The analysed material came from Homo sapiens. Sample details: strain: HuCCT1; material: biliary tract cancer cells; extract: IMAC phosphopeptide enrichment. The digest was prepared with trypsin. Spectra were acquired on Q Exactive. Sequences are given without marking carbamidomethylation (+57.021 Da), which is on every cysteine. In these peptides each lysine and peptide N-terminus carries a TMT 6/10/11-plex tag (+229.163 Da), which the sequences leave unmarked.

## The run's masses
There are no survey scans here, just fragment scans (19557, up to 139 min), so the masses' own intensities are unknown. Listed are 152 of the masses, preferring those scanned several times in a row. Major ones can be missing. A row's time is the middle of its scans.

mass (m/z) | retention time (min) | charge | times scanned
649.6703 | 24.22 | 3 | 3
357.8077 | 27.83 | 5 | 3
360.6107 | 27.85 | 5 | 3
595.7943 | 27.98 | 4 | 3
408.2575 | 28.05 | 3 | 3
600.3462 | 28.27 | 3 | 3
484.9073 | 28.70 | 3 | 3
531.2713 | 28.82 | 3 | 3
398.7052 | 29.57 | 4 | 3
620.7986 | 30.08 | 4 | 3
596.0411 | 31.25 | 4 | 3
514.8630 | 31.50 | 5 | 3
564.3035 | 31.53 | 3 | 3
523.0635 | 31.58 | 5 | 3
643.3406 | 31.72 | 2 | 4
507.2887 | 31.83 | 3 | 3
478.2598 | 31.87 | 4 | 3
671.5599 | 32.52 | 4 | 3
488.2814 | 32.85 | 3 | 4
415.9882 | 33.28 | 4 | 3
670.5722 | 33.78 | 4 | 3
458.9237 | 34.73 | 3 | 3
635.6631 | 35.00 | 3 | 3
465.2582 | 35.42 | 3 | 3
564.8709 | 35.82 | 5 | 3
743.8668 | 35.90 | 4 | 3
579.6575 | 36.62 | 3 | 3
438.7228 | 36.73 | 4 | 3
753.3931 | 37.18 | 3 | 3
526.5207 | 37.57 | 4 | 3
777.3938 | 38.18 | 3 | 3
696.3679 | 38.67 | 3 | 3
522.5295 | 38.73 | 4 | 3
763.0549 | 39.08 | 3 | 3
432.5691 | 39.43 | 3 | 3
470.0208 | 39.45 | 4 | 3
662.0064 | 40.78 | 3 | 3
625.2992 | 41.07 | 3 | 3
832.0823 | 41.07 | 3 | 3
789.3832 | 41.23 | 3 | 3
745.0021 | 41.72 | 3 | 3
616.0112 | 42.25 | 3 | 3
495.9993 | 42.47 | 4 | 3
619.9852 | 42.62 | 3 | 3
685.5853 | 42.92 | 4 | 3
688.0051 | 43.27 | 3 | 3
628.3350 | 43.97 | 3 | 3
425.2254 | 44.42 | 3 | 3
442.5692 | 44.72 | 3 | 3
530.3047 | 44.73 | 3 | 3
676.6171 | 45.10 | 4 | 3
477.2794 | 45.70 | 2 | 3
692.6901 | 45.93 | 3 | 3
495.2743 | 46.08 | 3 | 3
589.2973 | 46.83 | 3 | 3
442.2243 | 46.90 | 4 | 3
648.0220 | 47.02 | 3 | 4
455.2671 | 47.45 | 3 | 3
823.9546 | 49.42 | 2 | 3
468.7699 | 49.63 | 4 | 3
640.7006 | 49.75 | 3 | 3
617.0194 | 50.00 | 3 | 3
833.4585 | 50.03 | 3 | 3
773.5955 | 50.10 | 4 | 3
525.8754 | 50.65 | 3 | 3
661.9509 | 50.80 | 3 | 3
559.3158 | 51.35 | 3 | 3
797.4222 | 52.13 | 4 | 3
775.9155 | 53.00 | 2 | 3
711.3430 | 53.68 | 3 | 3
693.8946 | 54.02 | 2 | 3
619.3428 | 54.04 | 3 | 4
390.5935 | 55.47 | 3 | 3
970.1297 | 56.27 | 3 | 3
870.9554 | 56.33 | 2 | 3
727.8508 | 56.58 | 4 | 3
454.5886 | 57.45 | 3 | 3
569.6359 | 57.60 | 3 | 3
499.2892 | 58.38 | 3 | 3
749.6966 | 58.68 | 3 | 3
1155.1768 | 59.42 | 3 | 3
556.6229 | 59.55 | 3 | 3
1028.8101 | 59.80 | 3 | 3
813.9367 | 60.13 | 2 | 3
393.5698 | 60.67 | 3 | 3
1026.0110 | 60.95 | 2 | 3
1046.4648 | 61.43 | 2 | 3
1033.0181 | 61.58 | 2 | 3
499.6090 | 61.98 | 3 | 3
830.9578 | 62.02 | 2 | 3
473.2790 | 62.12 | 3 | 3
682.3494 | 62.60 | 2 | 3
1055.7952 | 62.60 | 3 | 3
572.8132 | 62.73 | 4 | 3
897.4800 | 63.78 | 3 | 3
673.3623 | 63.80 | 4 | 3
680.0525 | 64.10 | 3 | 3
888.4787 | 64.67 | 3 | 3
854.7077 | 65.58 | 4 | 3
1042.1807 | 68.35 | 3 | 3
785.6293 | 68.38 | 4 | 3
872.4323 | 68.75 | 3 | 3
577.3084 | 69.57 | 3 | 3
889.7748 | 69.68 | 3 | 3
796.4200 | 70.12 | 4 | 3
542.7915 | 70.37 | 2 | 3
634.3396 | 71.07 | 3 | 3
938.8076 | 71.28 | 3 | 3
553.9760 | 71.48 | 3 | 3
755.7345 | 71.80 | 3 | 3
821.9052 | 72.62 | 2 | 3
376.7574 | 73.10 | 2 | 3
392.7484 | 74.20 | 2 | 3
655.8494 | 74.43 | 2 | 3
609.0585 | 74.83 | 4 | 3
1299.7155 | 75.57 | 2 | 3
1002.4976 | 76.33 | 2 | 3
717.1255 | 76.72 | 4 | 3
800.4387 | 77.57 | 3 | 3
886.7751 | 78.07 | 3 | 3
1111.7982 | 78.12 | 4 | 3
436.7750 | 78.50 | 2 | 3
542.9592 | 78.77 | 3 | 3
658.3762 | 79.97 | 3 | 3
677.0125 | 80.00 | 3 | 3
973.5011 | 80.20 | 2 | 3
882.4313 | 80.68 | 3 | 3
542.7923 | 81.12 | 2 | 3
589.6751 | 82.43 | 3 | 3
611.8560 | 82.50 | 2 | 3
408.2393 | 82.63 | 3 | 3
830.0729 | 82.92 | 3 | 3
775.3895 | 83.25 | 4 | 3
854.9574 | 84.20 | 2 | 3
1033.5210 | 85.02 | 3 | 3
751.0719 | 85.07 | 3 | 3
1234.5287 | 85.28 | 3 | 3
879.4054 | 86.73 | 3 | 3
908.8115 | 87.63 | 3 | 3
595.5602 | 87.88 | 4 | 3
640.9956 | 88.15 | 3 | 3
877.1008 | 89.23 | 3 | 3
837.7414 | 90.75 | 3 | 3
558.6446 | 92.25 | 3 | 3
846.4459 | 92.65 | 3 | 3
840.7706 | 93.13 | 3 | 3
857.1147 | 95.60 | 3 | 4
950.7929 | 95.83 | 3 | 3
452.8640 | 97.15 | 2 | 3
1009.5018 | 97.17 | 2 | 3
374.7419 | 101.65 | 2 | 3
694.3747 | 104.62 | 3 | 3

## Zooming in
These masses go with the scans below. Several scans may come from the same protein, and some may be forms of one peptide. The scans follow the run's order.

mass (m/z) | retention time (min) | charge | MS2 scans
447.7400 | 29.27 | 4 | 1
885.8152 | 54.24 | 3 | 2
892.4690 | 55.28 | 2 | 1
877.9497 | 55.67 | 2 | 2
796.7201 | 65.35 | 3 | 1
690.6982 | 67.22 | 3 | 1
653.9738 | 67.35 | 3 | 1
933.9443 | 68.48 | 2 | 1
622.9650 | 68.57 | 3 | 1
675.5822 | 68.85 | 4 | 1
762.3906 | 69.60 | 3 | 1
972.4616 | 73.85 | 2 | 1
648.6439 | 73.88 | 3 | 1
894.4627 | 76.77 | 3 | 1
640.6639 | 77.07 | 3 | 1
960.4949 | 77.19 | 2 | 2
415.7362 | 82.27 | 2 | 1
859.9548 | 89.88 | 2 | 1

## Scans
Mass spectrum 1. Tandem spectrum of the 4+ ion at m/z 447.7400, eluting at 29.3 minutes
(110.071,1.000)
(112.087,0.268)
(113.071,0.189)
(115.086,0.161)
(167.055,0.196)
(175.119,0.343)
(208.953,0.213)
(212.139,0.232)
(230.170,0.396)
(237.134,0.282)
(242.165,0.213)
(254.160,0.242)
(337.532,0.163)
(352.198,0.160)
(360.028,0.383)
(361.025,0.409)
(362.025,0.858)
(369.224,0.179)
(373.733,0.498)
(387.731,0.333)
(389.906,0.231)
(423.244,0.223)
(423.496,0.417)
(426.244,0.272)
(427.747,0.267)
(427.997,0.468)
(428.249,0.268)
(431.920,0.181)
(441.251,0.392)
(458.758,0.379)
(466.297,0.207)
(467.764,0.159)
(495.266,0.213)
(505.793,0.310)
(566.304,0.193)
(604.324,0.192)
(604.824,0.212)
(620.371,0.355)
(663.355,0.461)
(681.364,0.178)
What it could be:
1. PRPGHPRPAS(+79.97)GPPR - 99%
Peak assignments: 110.071 [imm. H], 112.087 [imm. R-NH3], 175.119 [y1], 230.170 [cleaved tag], 242.165 [b2++], 254.160 [y2-H2O], 352.198 [y3-NH3], 369.224 [y3], 387.731 [b5++], 423.244 [parent-H3PO4++++], 423.496 [parent-H3PO4++++ isotope], 426.244 [y4], 427.747 [b6-NH3++], 428.249 [b6-NH3++ isotope], 458.758 [y9-H3PO4++], 466.297 [b2-NH3], 495.266 [y5-H3PO4], 505.793 [b7-NH3++], 566.304 [y6-H3PO4], 604.324 [y12-H3PO4++], 604.824 [y12-H3PO4++ isotope], 620.371 [b4-NH3], 663.355 [y7-H3PO4]

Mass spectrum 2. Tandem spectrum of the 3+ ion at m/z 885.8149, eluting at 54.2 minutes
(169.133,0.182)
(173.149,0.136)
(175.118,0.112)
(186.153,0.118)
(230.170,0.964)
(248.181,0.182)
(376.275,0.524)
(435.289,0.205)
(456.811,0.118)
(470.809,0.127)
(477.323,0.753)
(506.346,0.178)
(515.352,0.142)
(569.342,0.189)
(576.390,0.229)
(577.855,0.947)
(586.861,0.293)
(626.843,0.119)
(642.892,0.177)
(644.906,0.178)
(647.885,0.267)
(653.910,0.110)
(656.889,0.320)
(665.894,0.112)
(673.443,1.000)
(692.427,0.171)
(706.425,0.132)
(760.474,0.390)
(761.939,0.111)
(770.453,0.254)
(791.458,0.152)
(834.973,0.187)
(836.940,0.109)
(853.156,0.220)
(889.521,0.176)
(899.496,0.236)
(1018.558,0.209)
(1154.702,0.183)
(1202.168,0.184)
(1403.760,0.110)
What it could be:
1. RKGS(+79.97)AVDASVQEESPVTK - 99%
Peak assignments: 230.170 [cleaved tag], 376.275 [y1], 435.289 [b4-H3PO4++], 470.809 [b5-H3PO4++], 477.323 [y2], 576.390 [y3], 577.855 [b7-H3PO4++], 626.843 [b7++], 656.889 [b9-H3PO4++], 673.443 [y4], 706.425 [b10-H3PO4++], 760.474 [y5], 770.453 [b11-H3PO4++], 834.973 [b12-H3PO4++], 853.156 [parent-H3PO4+++], 889.521 [y6], 899.496 [b13-H3PO4++], 1018.558 [y7], 1154.702 [b7-H3PO4], 1403.760 [y11]

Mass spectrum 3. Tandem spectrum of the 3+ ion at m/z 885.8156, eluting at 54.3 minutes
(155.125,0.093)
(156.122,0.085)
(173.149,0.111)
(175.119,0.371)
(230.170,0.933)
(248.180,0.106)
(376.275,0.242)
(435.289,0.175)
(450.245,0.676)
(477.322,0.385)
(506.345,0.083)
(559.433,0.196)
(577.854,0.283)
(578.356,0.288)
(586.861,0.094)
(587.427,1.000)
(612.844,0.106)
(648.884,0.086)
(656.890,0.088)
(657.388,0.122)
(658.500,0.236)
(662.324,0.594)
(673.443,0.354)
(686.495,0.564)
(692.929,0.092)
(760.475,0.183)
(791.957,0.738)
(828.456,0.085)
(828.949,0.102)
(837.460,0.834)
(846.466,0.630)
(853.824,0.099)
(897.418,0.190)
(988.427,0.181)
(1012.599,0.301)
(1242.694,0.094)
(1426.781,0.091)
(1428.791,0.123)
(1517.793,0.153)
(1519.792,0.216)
Same precursor as scan 2 and at about the same time. The peaks in common include that scan's y1, y2, y4 and y5.
What it could be:
1. RKGS(+79.97)AVDASVQEESPVTK - 90%
Peak assignments: 230.170 [cleaved tag], 376.275 [y1], 435.289 [b4-H3PO4++], 477.322 [y2], 577.854 [b7-H3PO4++], 578.356 [b7-H3PO4++ isotope], 656.890 [b9-H3PO4++], 657.388 [b9-H3PO4++ isotope], 673.443 [y4], 760.475 [y5]

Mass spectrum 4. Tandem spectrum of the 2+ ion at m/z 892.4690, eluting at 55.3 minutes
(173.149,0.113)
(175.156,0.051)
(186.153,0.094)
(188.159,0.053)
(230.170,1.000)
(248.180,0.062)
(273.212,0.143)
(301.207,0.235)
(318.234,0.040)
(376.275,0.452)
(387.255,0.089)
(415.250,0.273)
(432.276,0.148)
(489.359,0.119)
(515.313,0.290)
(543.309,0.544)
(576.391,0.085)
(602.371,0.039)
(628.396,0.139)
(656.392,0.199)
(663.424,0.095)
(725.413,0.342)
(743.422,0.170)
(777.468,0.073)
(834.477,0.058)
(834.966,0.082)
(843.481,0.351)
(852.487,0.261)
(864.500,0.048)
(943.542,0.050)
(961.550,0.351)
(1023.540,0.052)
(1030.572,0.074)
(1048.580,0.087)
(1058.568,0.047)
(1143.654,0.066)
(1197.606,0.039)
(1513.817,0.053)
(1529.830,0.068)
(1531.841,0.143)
What it could be:
1. ANQIS(+79.97)PSNSSLK - 98%
Peak assignments: 230.170 [cleaved tag], 273.212 [a1], 301.207 [b1], 376.275 [y1], 387.255 [a2], 415.250 [b2], 489.359 [y2], 515.313 [a3], 543.309 [b3], 576.391 [y3], 628.396 [a4], 656.392 [b4], 663.424 [y4], 725.413 [b5-H3PO4], 777.468 [y5], 843.481 [parent-H3PO4++], 864.500 [y6], 943.542 [y7-H2O], 961.550 [y7], 1023.540 [b8-H3PO4], 1030.572 [y8-H3PO4], 1143.654 [y9-H3PO4], 1197.606 [b10-H3PO4]

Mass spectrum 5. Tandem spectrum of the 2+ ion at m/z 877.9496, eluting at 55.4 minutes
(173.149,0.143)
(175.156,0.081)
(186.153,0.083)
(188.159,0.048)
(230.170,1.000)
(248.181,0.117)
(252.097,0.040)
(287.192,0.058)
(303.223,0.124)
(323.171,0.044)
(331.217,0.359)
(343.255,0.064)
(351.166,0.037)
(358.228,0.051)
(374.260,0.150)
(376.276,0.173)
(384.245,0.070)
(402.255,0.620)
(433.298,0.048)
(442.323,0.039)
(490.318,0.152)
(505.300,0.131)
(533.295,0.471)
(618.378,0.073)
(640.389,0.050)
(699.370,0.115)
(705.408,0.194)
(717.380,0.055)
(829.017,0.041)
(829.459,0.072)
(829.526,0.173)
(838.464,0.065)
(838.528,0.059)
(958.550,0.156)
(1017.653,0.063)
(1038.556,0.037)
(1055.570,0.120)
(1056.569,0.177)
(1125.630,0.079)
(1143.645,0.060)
What it could be:
1. TAMPS(+79.97)PGVSQNK - 99%
Peak assignments: 230.170 [cleaved tag], 303.223 [a1], 331.217 [b1], 374.260 [a2], 376.276 [y1], 384.245 [b2-H2O], 402.255 [b2], 490.318 [y2], 505.300 [a3], 533.295 [b3], 618.378 [y3], 699.370 [b5-H3PO4], 705.408 [y4], 958.550 [y7]

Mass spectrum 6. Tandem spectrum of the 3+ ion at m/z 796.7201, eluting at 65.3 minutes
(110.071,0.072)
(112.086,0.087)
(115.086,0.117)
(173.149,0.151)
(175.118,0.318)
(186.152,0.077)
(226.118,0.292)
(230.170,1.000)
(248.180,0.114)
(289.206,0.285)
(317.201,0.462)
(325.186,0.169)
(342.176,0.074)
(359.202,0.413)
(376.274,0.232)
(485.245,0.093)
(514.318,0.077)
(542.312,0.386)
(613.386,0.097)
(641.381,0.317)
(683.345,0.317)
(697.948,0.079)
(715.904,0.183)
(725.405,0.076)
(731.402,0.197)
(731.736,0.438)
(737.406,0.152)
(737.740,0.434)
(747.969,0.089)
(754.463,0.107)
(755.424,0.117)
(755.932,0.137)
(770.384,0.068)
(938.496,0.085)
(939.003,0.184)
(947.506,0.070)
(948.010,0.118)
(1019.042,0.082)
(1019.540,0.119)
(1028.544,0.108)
What it could be:
1. SPQVLGS(+79.97)SLSVRSPTGS(+79.97)PSR - 40%
2. SPQVLGSS(+79.97)LSVRSPTGS(+79.97)PSR - 20%
3. SPQVLGSSLSVRS(+79.97)PTGS(+79.97)PSR - 15%
4. SPQVLGSSLS(+79.97)VRSPTGS(+79.97)PSR - 10%
5. something unlisted - 15%
Peak assignments for the first candidate: 112.086 [imm. R-NH3], 175.118 [y1], 230.170 [cleaved tag], 289.206 [a1], 317.201 [b1], 325.186 [internal-PQV], 342.176 [y3-NH3], 359.202 [y3], 485.245 [y5-H3PO4], 514.318 [a3], 542.312 [b3], 613.386 [a4], 641.381 [b4], 683.345 [y7-H3PO4], 754.463 [b5], 755.424 [b13-H3PO4++], 755.932 [b13-H3PO4++ isotope], 770.384 [y8-H3PO4]

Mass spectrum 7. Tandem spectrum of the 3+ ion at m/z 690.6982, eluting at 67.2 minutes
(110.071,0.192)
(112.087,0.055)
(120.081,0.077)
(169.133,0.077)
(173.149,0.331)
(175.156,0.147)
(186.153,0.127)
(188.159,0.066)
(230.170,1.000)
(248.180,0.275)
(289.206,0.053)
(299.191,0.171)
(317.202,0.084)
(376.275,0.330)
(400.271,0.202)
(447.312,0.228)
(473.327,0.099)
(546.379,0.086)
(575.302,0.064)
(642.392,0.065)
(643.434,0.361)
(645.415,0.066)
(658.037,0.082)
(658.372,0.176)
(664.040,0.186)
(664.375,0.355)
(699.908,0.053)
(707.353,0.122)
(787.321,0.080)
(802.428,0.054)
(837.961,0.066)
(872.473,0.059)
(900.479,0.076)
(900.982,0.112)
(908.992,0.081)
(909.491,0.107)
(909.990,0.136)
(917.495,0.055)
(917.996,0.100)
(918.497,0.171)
What it could be:
1. S(+79.97)FENLANADRPVAK - 99%
Peak assignments: 112.087 [imm. R-NH3], 120.081 [imm. F], 230.170 [cleaved tag], 376.275 [y1], 400.271 [y5++], 447.312 [y2], 546.379 [y3], 575.302 [b3-H3PO4], 643.434 [y4], 658.037 [parent-H3PO4+++], 658.372 [parent-H3PO4+++ isotope], 787.321 [b4], 802.428 [b5-H3PO4]

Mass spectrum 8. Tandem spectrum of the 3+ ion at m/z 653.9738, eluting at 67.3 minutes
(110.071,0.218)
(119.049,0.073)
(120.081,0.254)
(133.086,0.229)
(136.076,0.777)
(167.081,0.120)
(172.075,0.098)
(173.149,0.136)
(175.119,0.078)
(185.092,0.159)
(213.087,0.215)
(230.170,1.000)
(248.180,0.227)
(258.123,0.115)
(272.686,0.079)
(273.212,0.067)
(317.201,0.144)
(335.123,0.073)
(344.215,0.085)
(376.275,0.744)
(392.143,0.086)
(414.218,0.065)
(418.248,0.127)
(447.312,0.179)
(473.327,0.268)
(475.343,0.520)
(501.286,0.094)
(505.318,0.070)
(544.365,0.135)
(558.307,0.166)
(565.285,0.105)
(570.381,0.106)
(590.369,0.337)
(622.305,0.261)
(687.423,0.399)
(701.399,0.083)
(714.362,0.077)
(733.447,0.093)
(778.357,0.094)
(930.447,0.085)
What it could be:
1. STM(+15.99)GS(+79.97)SFSYPDVK - 30%
2. STM(+15.99)GSS(+79.97)FSYPDVK - 30%
3. STM(+15.99)GSSFSY(+79.97)PDVK - 15%
4. STM(+15.99)GSSFS(+79.97)YPDVK - 10%
Peak assignments for the first candidate: 120.081 [imm. F], 136.076 [imm. Y], 185.092 [internal-PD-CO], 213.087 [internal-PD], 230.170 [cleaved tag], 317.201 [b1], 344.215 [y4++], 376.275 [y1], 418.248 [b2], 475.343 [y2], 501.286 [b3-CH4SO], 558.307 [b4-CH4SO], 565.285 [b3], 590.369 [y3], 622.305 [b4], 687.423 [y4], 778.357 [b6-H3PO4]

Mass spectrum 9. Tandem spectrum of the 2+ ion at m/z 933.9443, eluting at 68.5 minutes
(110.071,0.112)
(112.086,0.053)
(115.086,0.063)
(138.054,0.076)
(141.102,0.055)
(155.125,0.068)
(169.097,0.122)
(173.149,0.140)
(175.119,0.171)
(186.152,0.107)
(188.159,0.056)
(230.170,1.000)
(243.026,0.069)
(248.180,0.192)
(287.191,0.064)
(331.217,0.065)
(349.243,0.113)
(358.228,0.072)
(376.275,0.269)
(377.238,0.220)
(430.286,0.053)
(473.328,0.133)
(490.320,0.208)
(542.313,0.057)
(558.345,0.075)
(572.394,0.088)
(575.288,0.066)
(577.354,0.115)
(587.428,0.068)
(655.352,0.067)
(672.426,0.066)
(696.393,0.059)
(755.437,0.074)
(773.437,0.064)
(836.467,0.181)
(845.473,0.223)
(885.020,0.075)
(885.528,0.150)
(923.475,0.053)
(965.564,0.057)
What it could be:
1. FLSHS(+79.97)TDS(+79.97)LNK - 50%
2. FLSHST(+79.97)DS(+79.97)LNK - 45%
3. FLSHS(+79.97)T(+79.97)DSLNK - 5%
Peak assignments for the first candidate: 110.071 [imm. H], 230.170 [cleaved tag], 349.243 [a1], 376.275 [y1], 377.238 [b1], 490.320 [b2], 577.354 [b3], 672.426 [y4-H3PO4], 696.393 [b4-H2O]

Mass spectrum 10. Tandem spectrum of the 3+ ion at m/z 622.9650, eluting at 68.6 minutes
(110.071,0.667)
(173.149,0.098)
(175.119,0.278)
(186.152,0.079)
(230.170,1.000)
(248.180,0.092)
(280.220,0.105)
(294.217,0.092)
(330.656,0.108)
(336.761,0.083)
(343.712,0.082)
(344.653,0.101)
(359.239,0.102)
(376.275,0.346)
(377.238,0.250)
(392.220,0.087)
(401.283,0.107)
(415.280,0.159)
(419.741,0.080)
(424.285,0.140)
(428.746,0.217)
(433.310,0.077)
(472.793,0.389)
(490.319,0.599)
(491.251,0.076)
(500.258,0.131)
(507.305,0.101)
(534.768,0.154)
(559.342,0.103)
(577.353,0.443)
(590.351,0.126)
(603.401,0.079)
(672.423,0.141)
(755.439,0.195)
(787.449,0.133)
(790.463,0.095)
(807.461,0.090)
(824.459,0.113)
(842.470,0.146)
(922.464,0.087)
What it could be:
1. FLSHS(+79.97)TDS(+79.97)LNK - 90%
2. FLS(+79.97)HSTDS(+79.97)LNK - 5%
Peak assignments for the first candidate: 110.071 [imm. H], 230.170 [cleaved tag], 376.275 [y1], 377.238 [b1], 392.220 [b5-H3PO4++], 490.319 [b2], 500.258 [b7-H3PO4++], 559.342 [b3-H2O], 577.353 [b3], 603.401 [y3], 672.423 [y4-H3PO4], 787.449 [y5-H3PO4]

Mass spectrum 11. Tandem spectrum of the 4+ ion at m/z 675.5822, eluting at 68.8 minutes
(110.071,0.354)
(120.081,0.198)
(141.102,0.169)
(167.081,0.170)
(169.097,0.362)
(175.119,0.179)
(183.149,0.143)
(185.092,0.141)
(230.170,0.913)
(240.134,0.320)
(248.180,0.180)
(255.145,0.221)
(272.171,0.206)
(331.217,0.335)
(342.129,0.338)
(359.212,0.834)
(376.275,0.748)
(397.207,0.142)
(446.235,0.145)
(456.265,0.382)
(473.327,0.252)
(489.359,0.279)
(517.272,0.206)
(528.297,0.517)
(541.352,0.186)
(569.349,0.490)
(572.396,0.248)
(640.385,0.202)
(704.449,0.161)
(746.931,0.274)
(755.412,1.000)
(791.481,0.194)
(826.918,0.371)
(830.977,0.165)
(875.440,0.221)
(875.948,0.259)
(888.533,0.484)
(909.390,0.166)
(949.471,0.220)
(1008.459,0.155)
What it could be:
1. EPLADPPPMRHS(+79.97)LPSTFASSPR - 85%
2. something unlisted - 15%
Peak assignments: 110.071 [imm. H], 120.081 [imm. F], 167.081 [internal-PS-H2O], 175.119 [y1], 185.092 [internal-PS], 230.170 [cleaved tag], 255.145 [y2-NH3], 272.171 [y2], 331.217 [a1], 359.212 [b1], 397.207 [internal-PLAD], 446.235 [y4], 456.265 [b2], 517.272 [y5], 541.352 [a3], 569.349 [b3], 640.385 [b4], 755.412 [b5], 826.918 [y15-H3PO4++], 875.440 [y16-H3PO4++], 875.948 [y16-H3PO4++ isotope], 949.471 [y9]

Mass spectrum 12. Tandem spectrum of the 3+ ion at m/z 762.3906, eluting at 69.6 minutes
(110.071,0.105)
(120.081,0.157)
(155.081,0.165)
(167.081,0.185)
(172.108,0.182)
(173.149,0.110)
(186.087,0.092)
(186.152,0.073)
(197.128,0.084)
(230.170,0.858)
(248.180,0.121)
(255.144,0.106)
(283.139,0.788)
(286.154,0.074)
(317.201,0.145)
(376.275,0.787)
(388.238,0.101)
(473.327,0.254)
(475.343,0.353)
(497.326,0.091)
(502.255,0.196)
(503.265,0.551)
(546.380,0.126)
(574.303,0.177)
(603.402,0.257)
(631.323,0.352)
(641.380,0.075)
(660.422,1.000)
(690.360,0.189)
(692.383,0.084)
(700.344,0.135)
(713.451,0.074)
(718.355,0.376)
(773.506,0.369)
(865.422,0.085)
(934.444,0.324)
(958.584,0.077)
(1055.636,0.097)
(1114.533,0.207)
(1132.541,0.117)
What it could be:
1. SADAGSFS(+79.97)PTPGQIGGAVK - 90%
2. SADAGSFSPT(+79.97)PGQIGGAVK - 5%
Peak assignments for the first candidate: 120.081 [imm. F], 155.081 [internal-PG], 186.087 [internal-GQ], 230.170 [cleaved tag], 283.139 [internal-PGQ], 317.201 [b1], 376.275 [y1], 388.238 [b2], 475.343 [y2], 503.265 [b3], 546.380 [y3], 574.303 [b4], 603.402 [y4], 631.323 [b5], 660.422 [y5], 690.360 [a6], 700.344 [b6-H2O], 718.355 [b6], 773.506 [y6], 865.422 [b7], 934.444 [b8-H3PO4], 958.584 [y8], 1055.636 [y9], 1132.541 [b10-H3PO4]

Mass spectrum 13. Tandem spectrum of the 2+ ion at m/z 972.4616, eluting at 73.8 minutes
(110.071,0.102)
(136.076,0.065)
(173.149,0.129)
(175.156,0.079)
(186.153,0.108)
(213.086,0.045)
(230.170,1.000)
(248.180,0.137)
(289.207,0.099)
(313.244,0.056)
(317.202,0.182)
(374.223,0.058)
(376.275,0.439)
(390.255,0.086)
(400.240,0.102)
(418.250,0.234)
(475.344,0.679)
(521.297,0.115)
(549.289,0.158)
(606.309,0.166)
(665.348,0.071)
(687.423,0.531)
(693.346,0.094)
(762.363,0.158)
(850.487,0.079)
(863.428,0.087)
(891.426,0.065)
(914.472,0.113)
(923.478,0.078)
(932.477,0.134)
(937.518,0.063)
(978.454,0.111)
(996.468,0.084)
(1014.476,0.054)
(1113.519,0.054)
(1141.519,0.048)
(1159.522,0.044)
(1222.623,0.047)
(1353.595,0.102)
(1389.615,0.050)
What it could be:
1. STMGSS(+79.97)FSYPDVK - 90%
2. STMGS(+79.97)SFSYPDVK - 5%
Peak assignments for the first candidate: 136.076 [imm. Y], 213.086 [internal-PD], 230.170 [cleaved tag], 289.207 [a1], 317.202 [b1], 376.275 [y1], 390.255 [a2], 400.240 [b2-H2O], 418.250 [b2], 475.344 [y2], 521.297 [a3], 549.289 [b3], 606.309 [b4], 665.348 [a5], 687.423 [y4], 693.346 [b5], 762.363 [b6-H3PO4], 850.487 [y5], 923.478 [parent-H3PO4++], 937.518 [y6], 996.468 [b8-H3PO4], 1159.522 [b9-H3PO4]

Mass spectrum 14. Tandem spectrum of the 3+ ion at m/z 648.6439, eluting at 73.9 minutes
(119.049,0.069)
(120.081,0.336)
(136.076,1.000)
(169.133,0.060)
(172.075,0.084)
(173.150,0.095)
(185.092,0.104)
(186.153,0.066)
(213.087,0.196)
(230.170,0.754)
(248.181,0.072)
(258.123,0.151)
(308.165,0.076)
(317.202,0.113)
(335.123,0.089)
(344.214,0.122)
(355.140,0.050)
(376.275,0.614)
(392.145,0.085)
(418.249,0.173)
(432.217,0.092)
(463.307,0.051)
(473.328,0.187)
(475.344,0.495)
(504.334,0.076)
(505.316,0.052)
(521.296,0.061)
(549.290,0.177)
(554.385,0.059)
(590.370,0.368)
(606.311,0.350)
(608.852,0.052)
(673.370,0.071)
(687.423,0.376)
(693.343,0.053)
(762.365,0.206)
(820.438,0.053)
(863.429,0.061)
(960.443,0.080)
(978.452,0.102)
The same neutral mass as scan 13, at another charge and at about the same time. The peaks in common include that scan's b1, b2, b3, b4, b5, y1, y2 and y4.
What it could be:
1. STMGSS(+79.97)FSYPDVK - 70%
2. STMGSSFS(+79.97)YPDVK - 20%
3. STMGSSFSY(+79.97)PDVK - 5%
Peak assignments for the first candidate: 120.081 [imm. F], 136.076 [imm. Y], 185.092 [internal-PD-CO], 213.087 [internal-PD], 230.170 [cleaved tag], 317.202 [b1], 344.214 [y4++], 376.275 [y1], 418.249 [b2], 475.344 [y2], 521.296 [a3], 549.290 [b3], 590.370 [y3], 606.311 [b4], 687.423 [y4], 693.343 [b5], 762.365 [b6-H3PO4]

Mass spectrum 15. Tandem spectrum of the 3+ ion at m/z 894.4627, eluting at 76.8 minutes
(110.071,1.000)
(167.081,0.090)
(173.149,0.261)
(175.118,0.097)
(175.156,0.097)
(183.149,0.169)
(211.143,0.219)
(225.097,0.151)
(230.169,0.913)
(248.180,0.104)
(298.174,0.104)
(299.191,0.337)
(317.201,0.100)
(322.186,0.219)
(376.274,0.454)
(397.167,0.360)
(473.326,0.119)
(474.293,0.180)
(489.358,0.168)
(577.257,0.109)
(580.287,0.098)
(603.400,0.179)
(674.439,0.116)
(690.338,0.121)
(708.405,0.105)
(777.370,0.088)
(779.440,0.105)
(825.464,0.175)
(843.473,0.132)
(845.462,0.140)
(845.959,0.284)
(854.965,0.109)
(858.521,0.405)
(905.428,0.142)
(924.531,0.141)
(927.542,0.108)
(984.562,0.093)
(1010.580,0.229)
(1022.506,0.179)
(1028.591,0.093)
What it could be:
1. S(+79.97)PTLSQVHSPLVTS(+79.97)PSANLK - 90%
2. S(+79.97)PTLSQVHS(+79.97)PLVTSPSANLK - 5%
Peak assignments for the first candidate: 110.071 [imm. H], 183.149 [internal-PL-CO], 211.143 [internal-PL], 225.097 [internal-HS], 230.169 [cleaved tag], 298.174 [internal-SPL], 376.274 [y1], 397.167 [b1], 489.358 [y2], 577.257 [b3-H2O], 580.287 [b8++], 603.400 [y3], 674.439 [y4], 690.338 [b4-H2O], 777.370 [b5-H2O], 825.464 [b6-H3PO4], 858.521 [y6], 905.428 [b6-H2O], 924.531 [b7-H3PO4], 927.542 [y7-H3PO4], 1022.506 [b7], 1028.591 [y8-H3PO4]

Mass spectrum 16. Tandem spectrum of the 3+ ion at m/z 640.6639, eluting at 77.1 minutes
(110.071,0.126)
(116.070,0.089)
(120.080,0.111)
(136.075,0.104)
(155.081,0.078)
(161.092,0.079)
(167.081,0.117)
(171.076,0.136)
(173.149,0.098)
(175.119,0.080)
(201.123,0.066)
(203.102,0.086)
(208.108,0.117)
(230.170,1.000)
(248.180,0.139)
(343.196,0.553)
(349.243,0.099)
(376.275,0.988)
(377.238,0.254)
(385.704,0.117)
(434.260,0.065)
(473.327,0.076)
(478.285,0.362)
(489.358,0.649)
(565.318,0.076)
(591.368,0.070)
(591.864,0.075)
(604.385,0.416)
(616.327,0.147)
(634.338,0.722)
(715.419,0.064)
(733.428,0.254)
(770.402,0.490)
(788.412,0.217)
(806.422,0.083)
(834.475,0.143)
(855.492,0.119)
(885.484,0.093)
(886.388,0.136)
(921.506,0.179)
What it could be:
1. FTSS(+79.97)PGLSTEDLK - 98%
Peak assignments: 120.080 [imm. F], 155.081 [internal-PG], 201.123 [internal-LS], 230.170 [cleaved tag], 349.243 [a1], 376.275 [y1], 377.238 [b1], 478.285 [b2], 489.358 [y2], 565.318 [b3], 604.385 [y3], 634.338 [b4-H3PO4], 715.419 [y4-H2O], 733.428 [y4], 788.412 [b6-H3PO4], 834.475 [y5], 886.388 [b6], 921.506 [y6]

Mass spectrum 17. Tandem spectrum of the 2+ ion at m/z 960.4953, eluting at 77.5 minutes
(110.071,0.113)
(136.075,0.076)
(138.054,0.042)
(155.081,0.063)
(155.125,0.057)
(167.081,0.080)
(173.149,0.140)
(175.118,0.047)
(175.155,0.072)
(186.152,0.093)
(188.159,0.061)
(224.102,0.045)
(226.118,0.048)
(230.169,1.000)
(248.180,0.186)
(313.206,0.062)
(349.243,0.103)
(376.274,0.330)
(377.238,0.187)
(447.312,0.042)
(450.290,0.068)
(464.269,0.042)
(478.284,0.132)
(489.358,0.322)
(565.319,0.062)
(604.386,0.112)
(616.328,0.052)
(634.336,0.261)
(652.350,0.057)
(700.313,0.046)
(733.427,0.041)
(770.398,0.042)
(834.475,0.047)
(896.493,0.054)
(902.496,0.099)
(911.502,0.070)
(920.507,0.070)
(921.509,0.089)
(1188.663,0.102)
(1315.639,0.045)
Same neutral mass as scan 16, in a different charge state and at about the same time. Recurring here: that scan's b2, b3, y1, y2, y3, y4, y5 and y6.
What it could be:
1. FTSS(+79.97)PGLSTEDLK - 98%
Peak assignments: 155.081 [internal-PG], 230.169 [cleaved tag], 349.243 [a1], 376.274 [y1], 377.238 [b1], 450.290 [a2], 478.284 [b2], 489.358 [y2], 565.319 [b3], 604.386 [y3], 634.336 [b4-H3PO4], 733.427 [y4], 834.475 [y5], 911.502 [parent-H3PO4++], 921.509 [y6], 1188.663 [y9]

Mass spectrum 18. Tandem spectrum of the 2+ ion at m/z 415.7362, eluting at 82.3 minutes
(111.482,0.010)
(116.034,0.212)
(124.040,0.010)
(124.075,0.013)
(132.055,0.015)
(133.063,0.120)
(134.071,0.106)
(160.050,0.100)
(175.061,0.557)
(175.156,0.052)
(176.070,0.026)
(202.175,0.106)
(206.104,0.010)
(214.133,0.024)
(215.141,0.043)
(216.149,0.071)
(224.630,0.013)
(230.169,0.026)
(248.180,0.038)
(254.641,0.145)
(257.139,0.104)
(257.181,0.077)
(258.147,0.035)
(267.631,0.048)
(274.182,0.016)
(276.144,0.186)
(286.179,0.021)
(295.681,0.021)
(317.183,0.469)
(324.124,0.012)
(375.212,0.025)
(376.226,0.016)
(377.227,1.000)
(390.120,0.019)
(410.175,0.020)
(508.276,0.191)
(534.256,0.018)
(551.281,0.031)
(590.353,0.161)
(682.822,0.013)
What it could be: no reliable match

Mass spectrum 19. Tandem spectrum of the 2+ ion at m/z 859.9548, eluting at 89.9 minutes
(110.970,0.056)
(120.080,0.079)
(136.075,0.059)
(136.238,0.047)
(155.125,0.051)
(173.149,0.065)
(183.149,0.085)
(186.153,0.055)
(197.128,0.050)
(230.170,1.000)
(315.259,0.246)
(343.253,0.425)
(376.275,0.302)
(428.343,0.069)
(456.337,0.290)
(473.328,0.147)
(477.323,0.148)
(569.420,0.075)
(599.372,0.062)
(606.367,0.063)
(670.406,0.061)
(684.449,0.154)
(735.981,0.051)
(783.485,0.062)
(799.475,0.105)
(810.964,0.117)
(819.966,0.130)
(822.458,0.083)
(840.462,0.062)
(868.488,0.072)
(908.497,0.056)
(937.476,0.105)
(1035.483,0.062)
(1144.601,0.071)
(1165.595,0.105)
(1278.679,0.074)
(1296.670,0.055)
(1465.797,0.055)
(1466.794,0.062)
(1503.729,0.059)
What it could be:
1. LLLDDS(+79.97)FETK - 99%
Peak assignments: 120.080 [imm. F], 230.170 [cleaved tag], 315.259 [a1], 343.253 [b1], 376.275 [y1], 428.343 [a2], 456.337 [b2], 477.323 [y2], 569.420 [b3], 606.367 [y3], 684.449 [b4], 799.475 [b5], 810.964 [parent-H3PO4++], 822.458 [y5-H3PO4], 937.476 [y6-H3PO4], 1144.601 [b8-H3PO4], 1165.595 [y8-H3PO4], 1278.679 [y9-H3PO4]

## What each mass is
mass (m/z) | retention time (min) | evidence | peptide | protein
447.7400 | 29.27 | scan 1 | PRPGHPRPAS(+79.97)GPPR | KDF1 (or a close relative)
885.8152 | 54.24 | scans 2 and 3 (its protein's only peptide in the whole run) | RKGS(+79.97)AVDASVQEESPVTK | PCNT (rests on one peptide)
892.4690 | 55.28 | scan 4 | ANQIS(+79.97)PSNSSLK | BCL9L
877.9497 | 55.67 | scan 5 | TAMPS(+79.97)PGVSQNK | BCL9L
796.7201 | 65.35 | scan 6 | SPQVLGS(+79.97)SLSVRSPTGS(+79.97)PSR (only a guess) | BCL9L, if the peptide is right
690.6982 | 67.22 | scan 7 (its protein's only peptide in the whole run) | S(+79.97)FENLANADRPVAK | PDZD2 (rests on one peptide)
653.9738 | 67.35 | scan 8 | STM(+15.99)GS(+79.97)SFSYPDVK (site uncertain) | KDF1 (or a close relative)
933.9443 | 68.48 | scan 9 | FLSHS(+79.97)TDS(+79.97)LNK (site uncertain) | AKAP13
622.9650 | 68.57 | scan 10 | FLSHS(+79.97)TDS(+79.97)LNK (site uncertain) | AKAP13
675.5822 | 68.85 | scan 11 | EPLADPPPMRHS(+79.97)LPSTFASSPR | KDF1 (or a close relative)
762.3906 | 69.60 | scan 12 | SADAGSFS(+79.97)PTPGQIGGAVK (site uncertain) | PIK3C2A
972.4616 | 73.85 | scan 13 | STMGSS(+79.97)FSYPDVK (site uncertain) | KDF1 (or a close relative)
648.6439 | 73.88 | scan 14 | STMGSS(+79.97)FSYPDVK (site uncertain) | KDF1 (or a close relative)
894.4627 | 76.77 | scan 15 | S(+79.97)PTLSQVHSPLVTS(+79.97)PSANLK (site uncertain) | BCL9L
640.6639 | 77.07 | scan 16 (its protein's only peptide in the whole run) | FTSS(+79.97)PGLSTEDLK | CASK (rests on one peptide)
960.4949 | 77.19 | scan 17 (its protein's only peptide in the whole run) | FTSS(+79.97)PGLSTEDLK | CASK (rests on one peptide)
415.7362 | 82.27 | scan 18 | unknown | -
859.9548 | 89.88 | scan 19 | LLLDDS(+79.97)FETK | PIK3C2A

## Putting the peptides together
- Scans 1, 8, 11, 13 and 14: 3 peptides of Keratinocyte differentiation factor 1 (KDF1, Q8NAX2). These scans cover residues 2-15, 153-165 and 190-211 of its 398 residues.
- Scans 4, 5 and 15: 3 peptides of B-cell CLL/lymphoma 9-like protein (BCL9L, Q86UU0). These scans cover residues 84-95, 934-953 and 1013-1024 of its 1499 residues. Scan 6 may belong here too.
- Scans 12 and 19: 2 peptides of Phosphatidylinositol 4-phosphate 3-kinase C2 domain-containing subunit alpha (PIK3C2A, O00443). These scans cover residues 103-112 and 1546-1564 of its 1686 residues.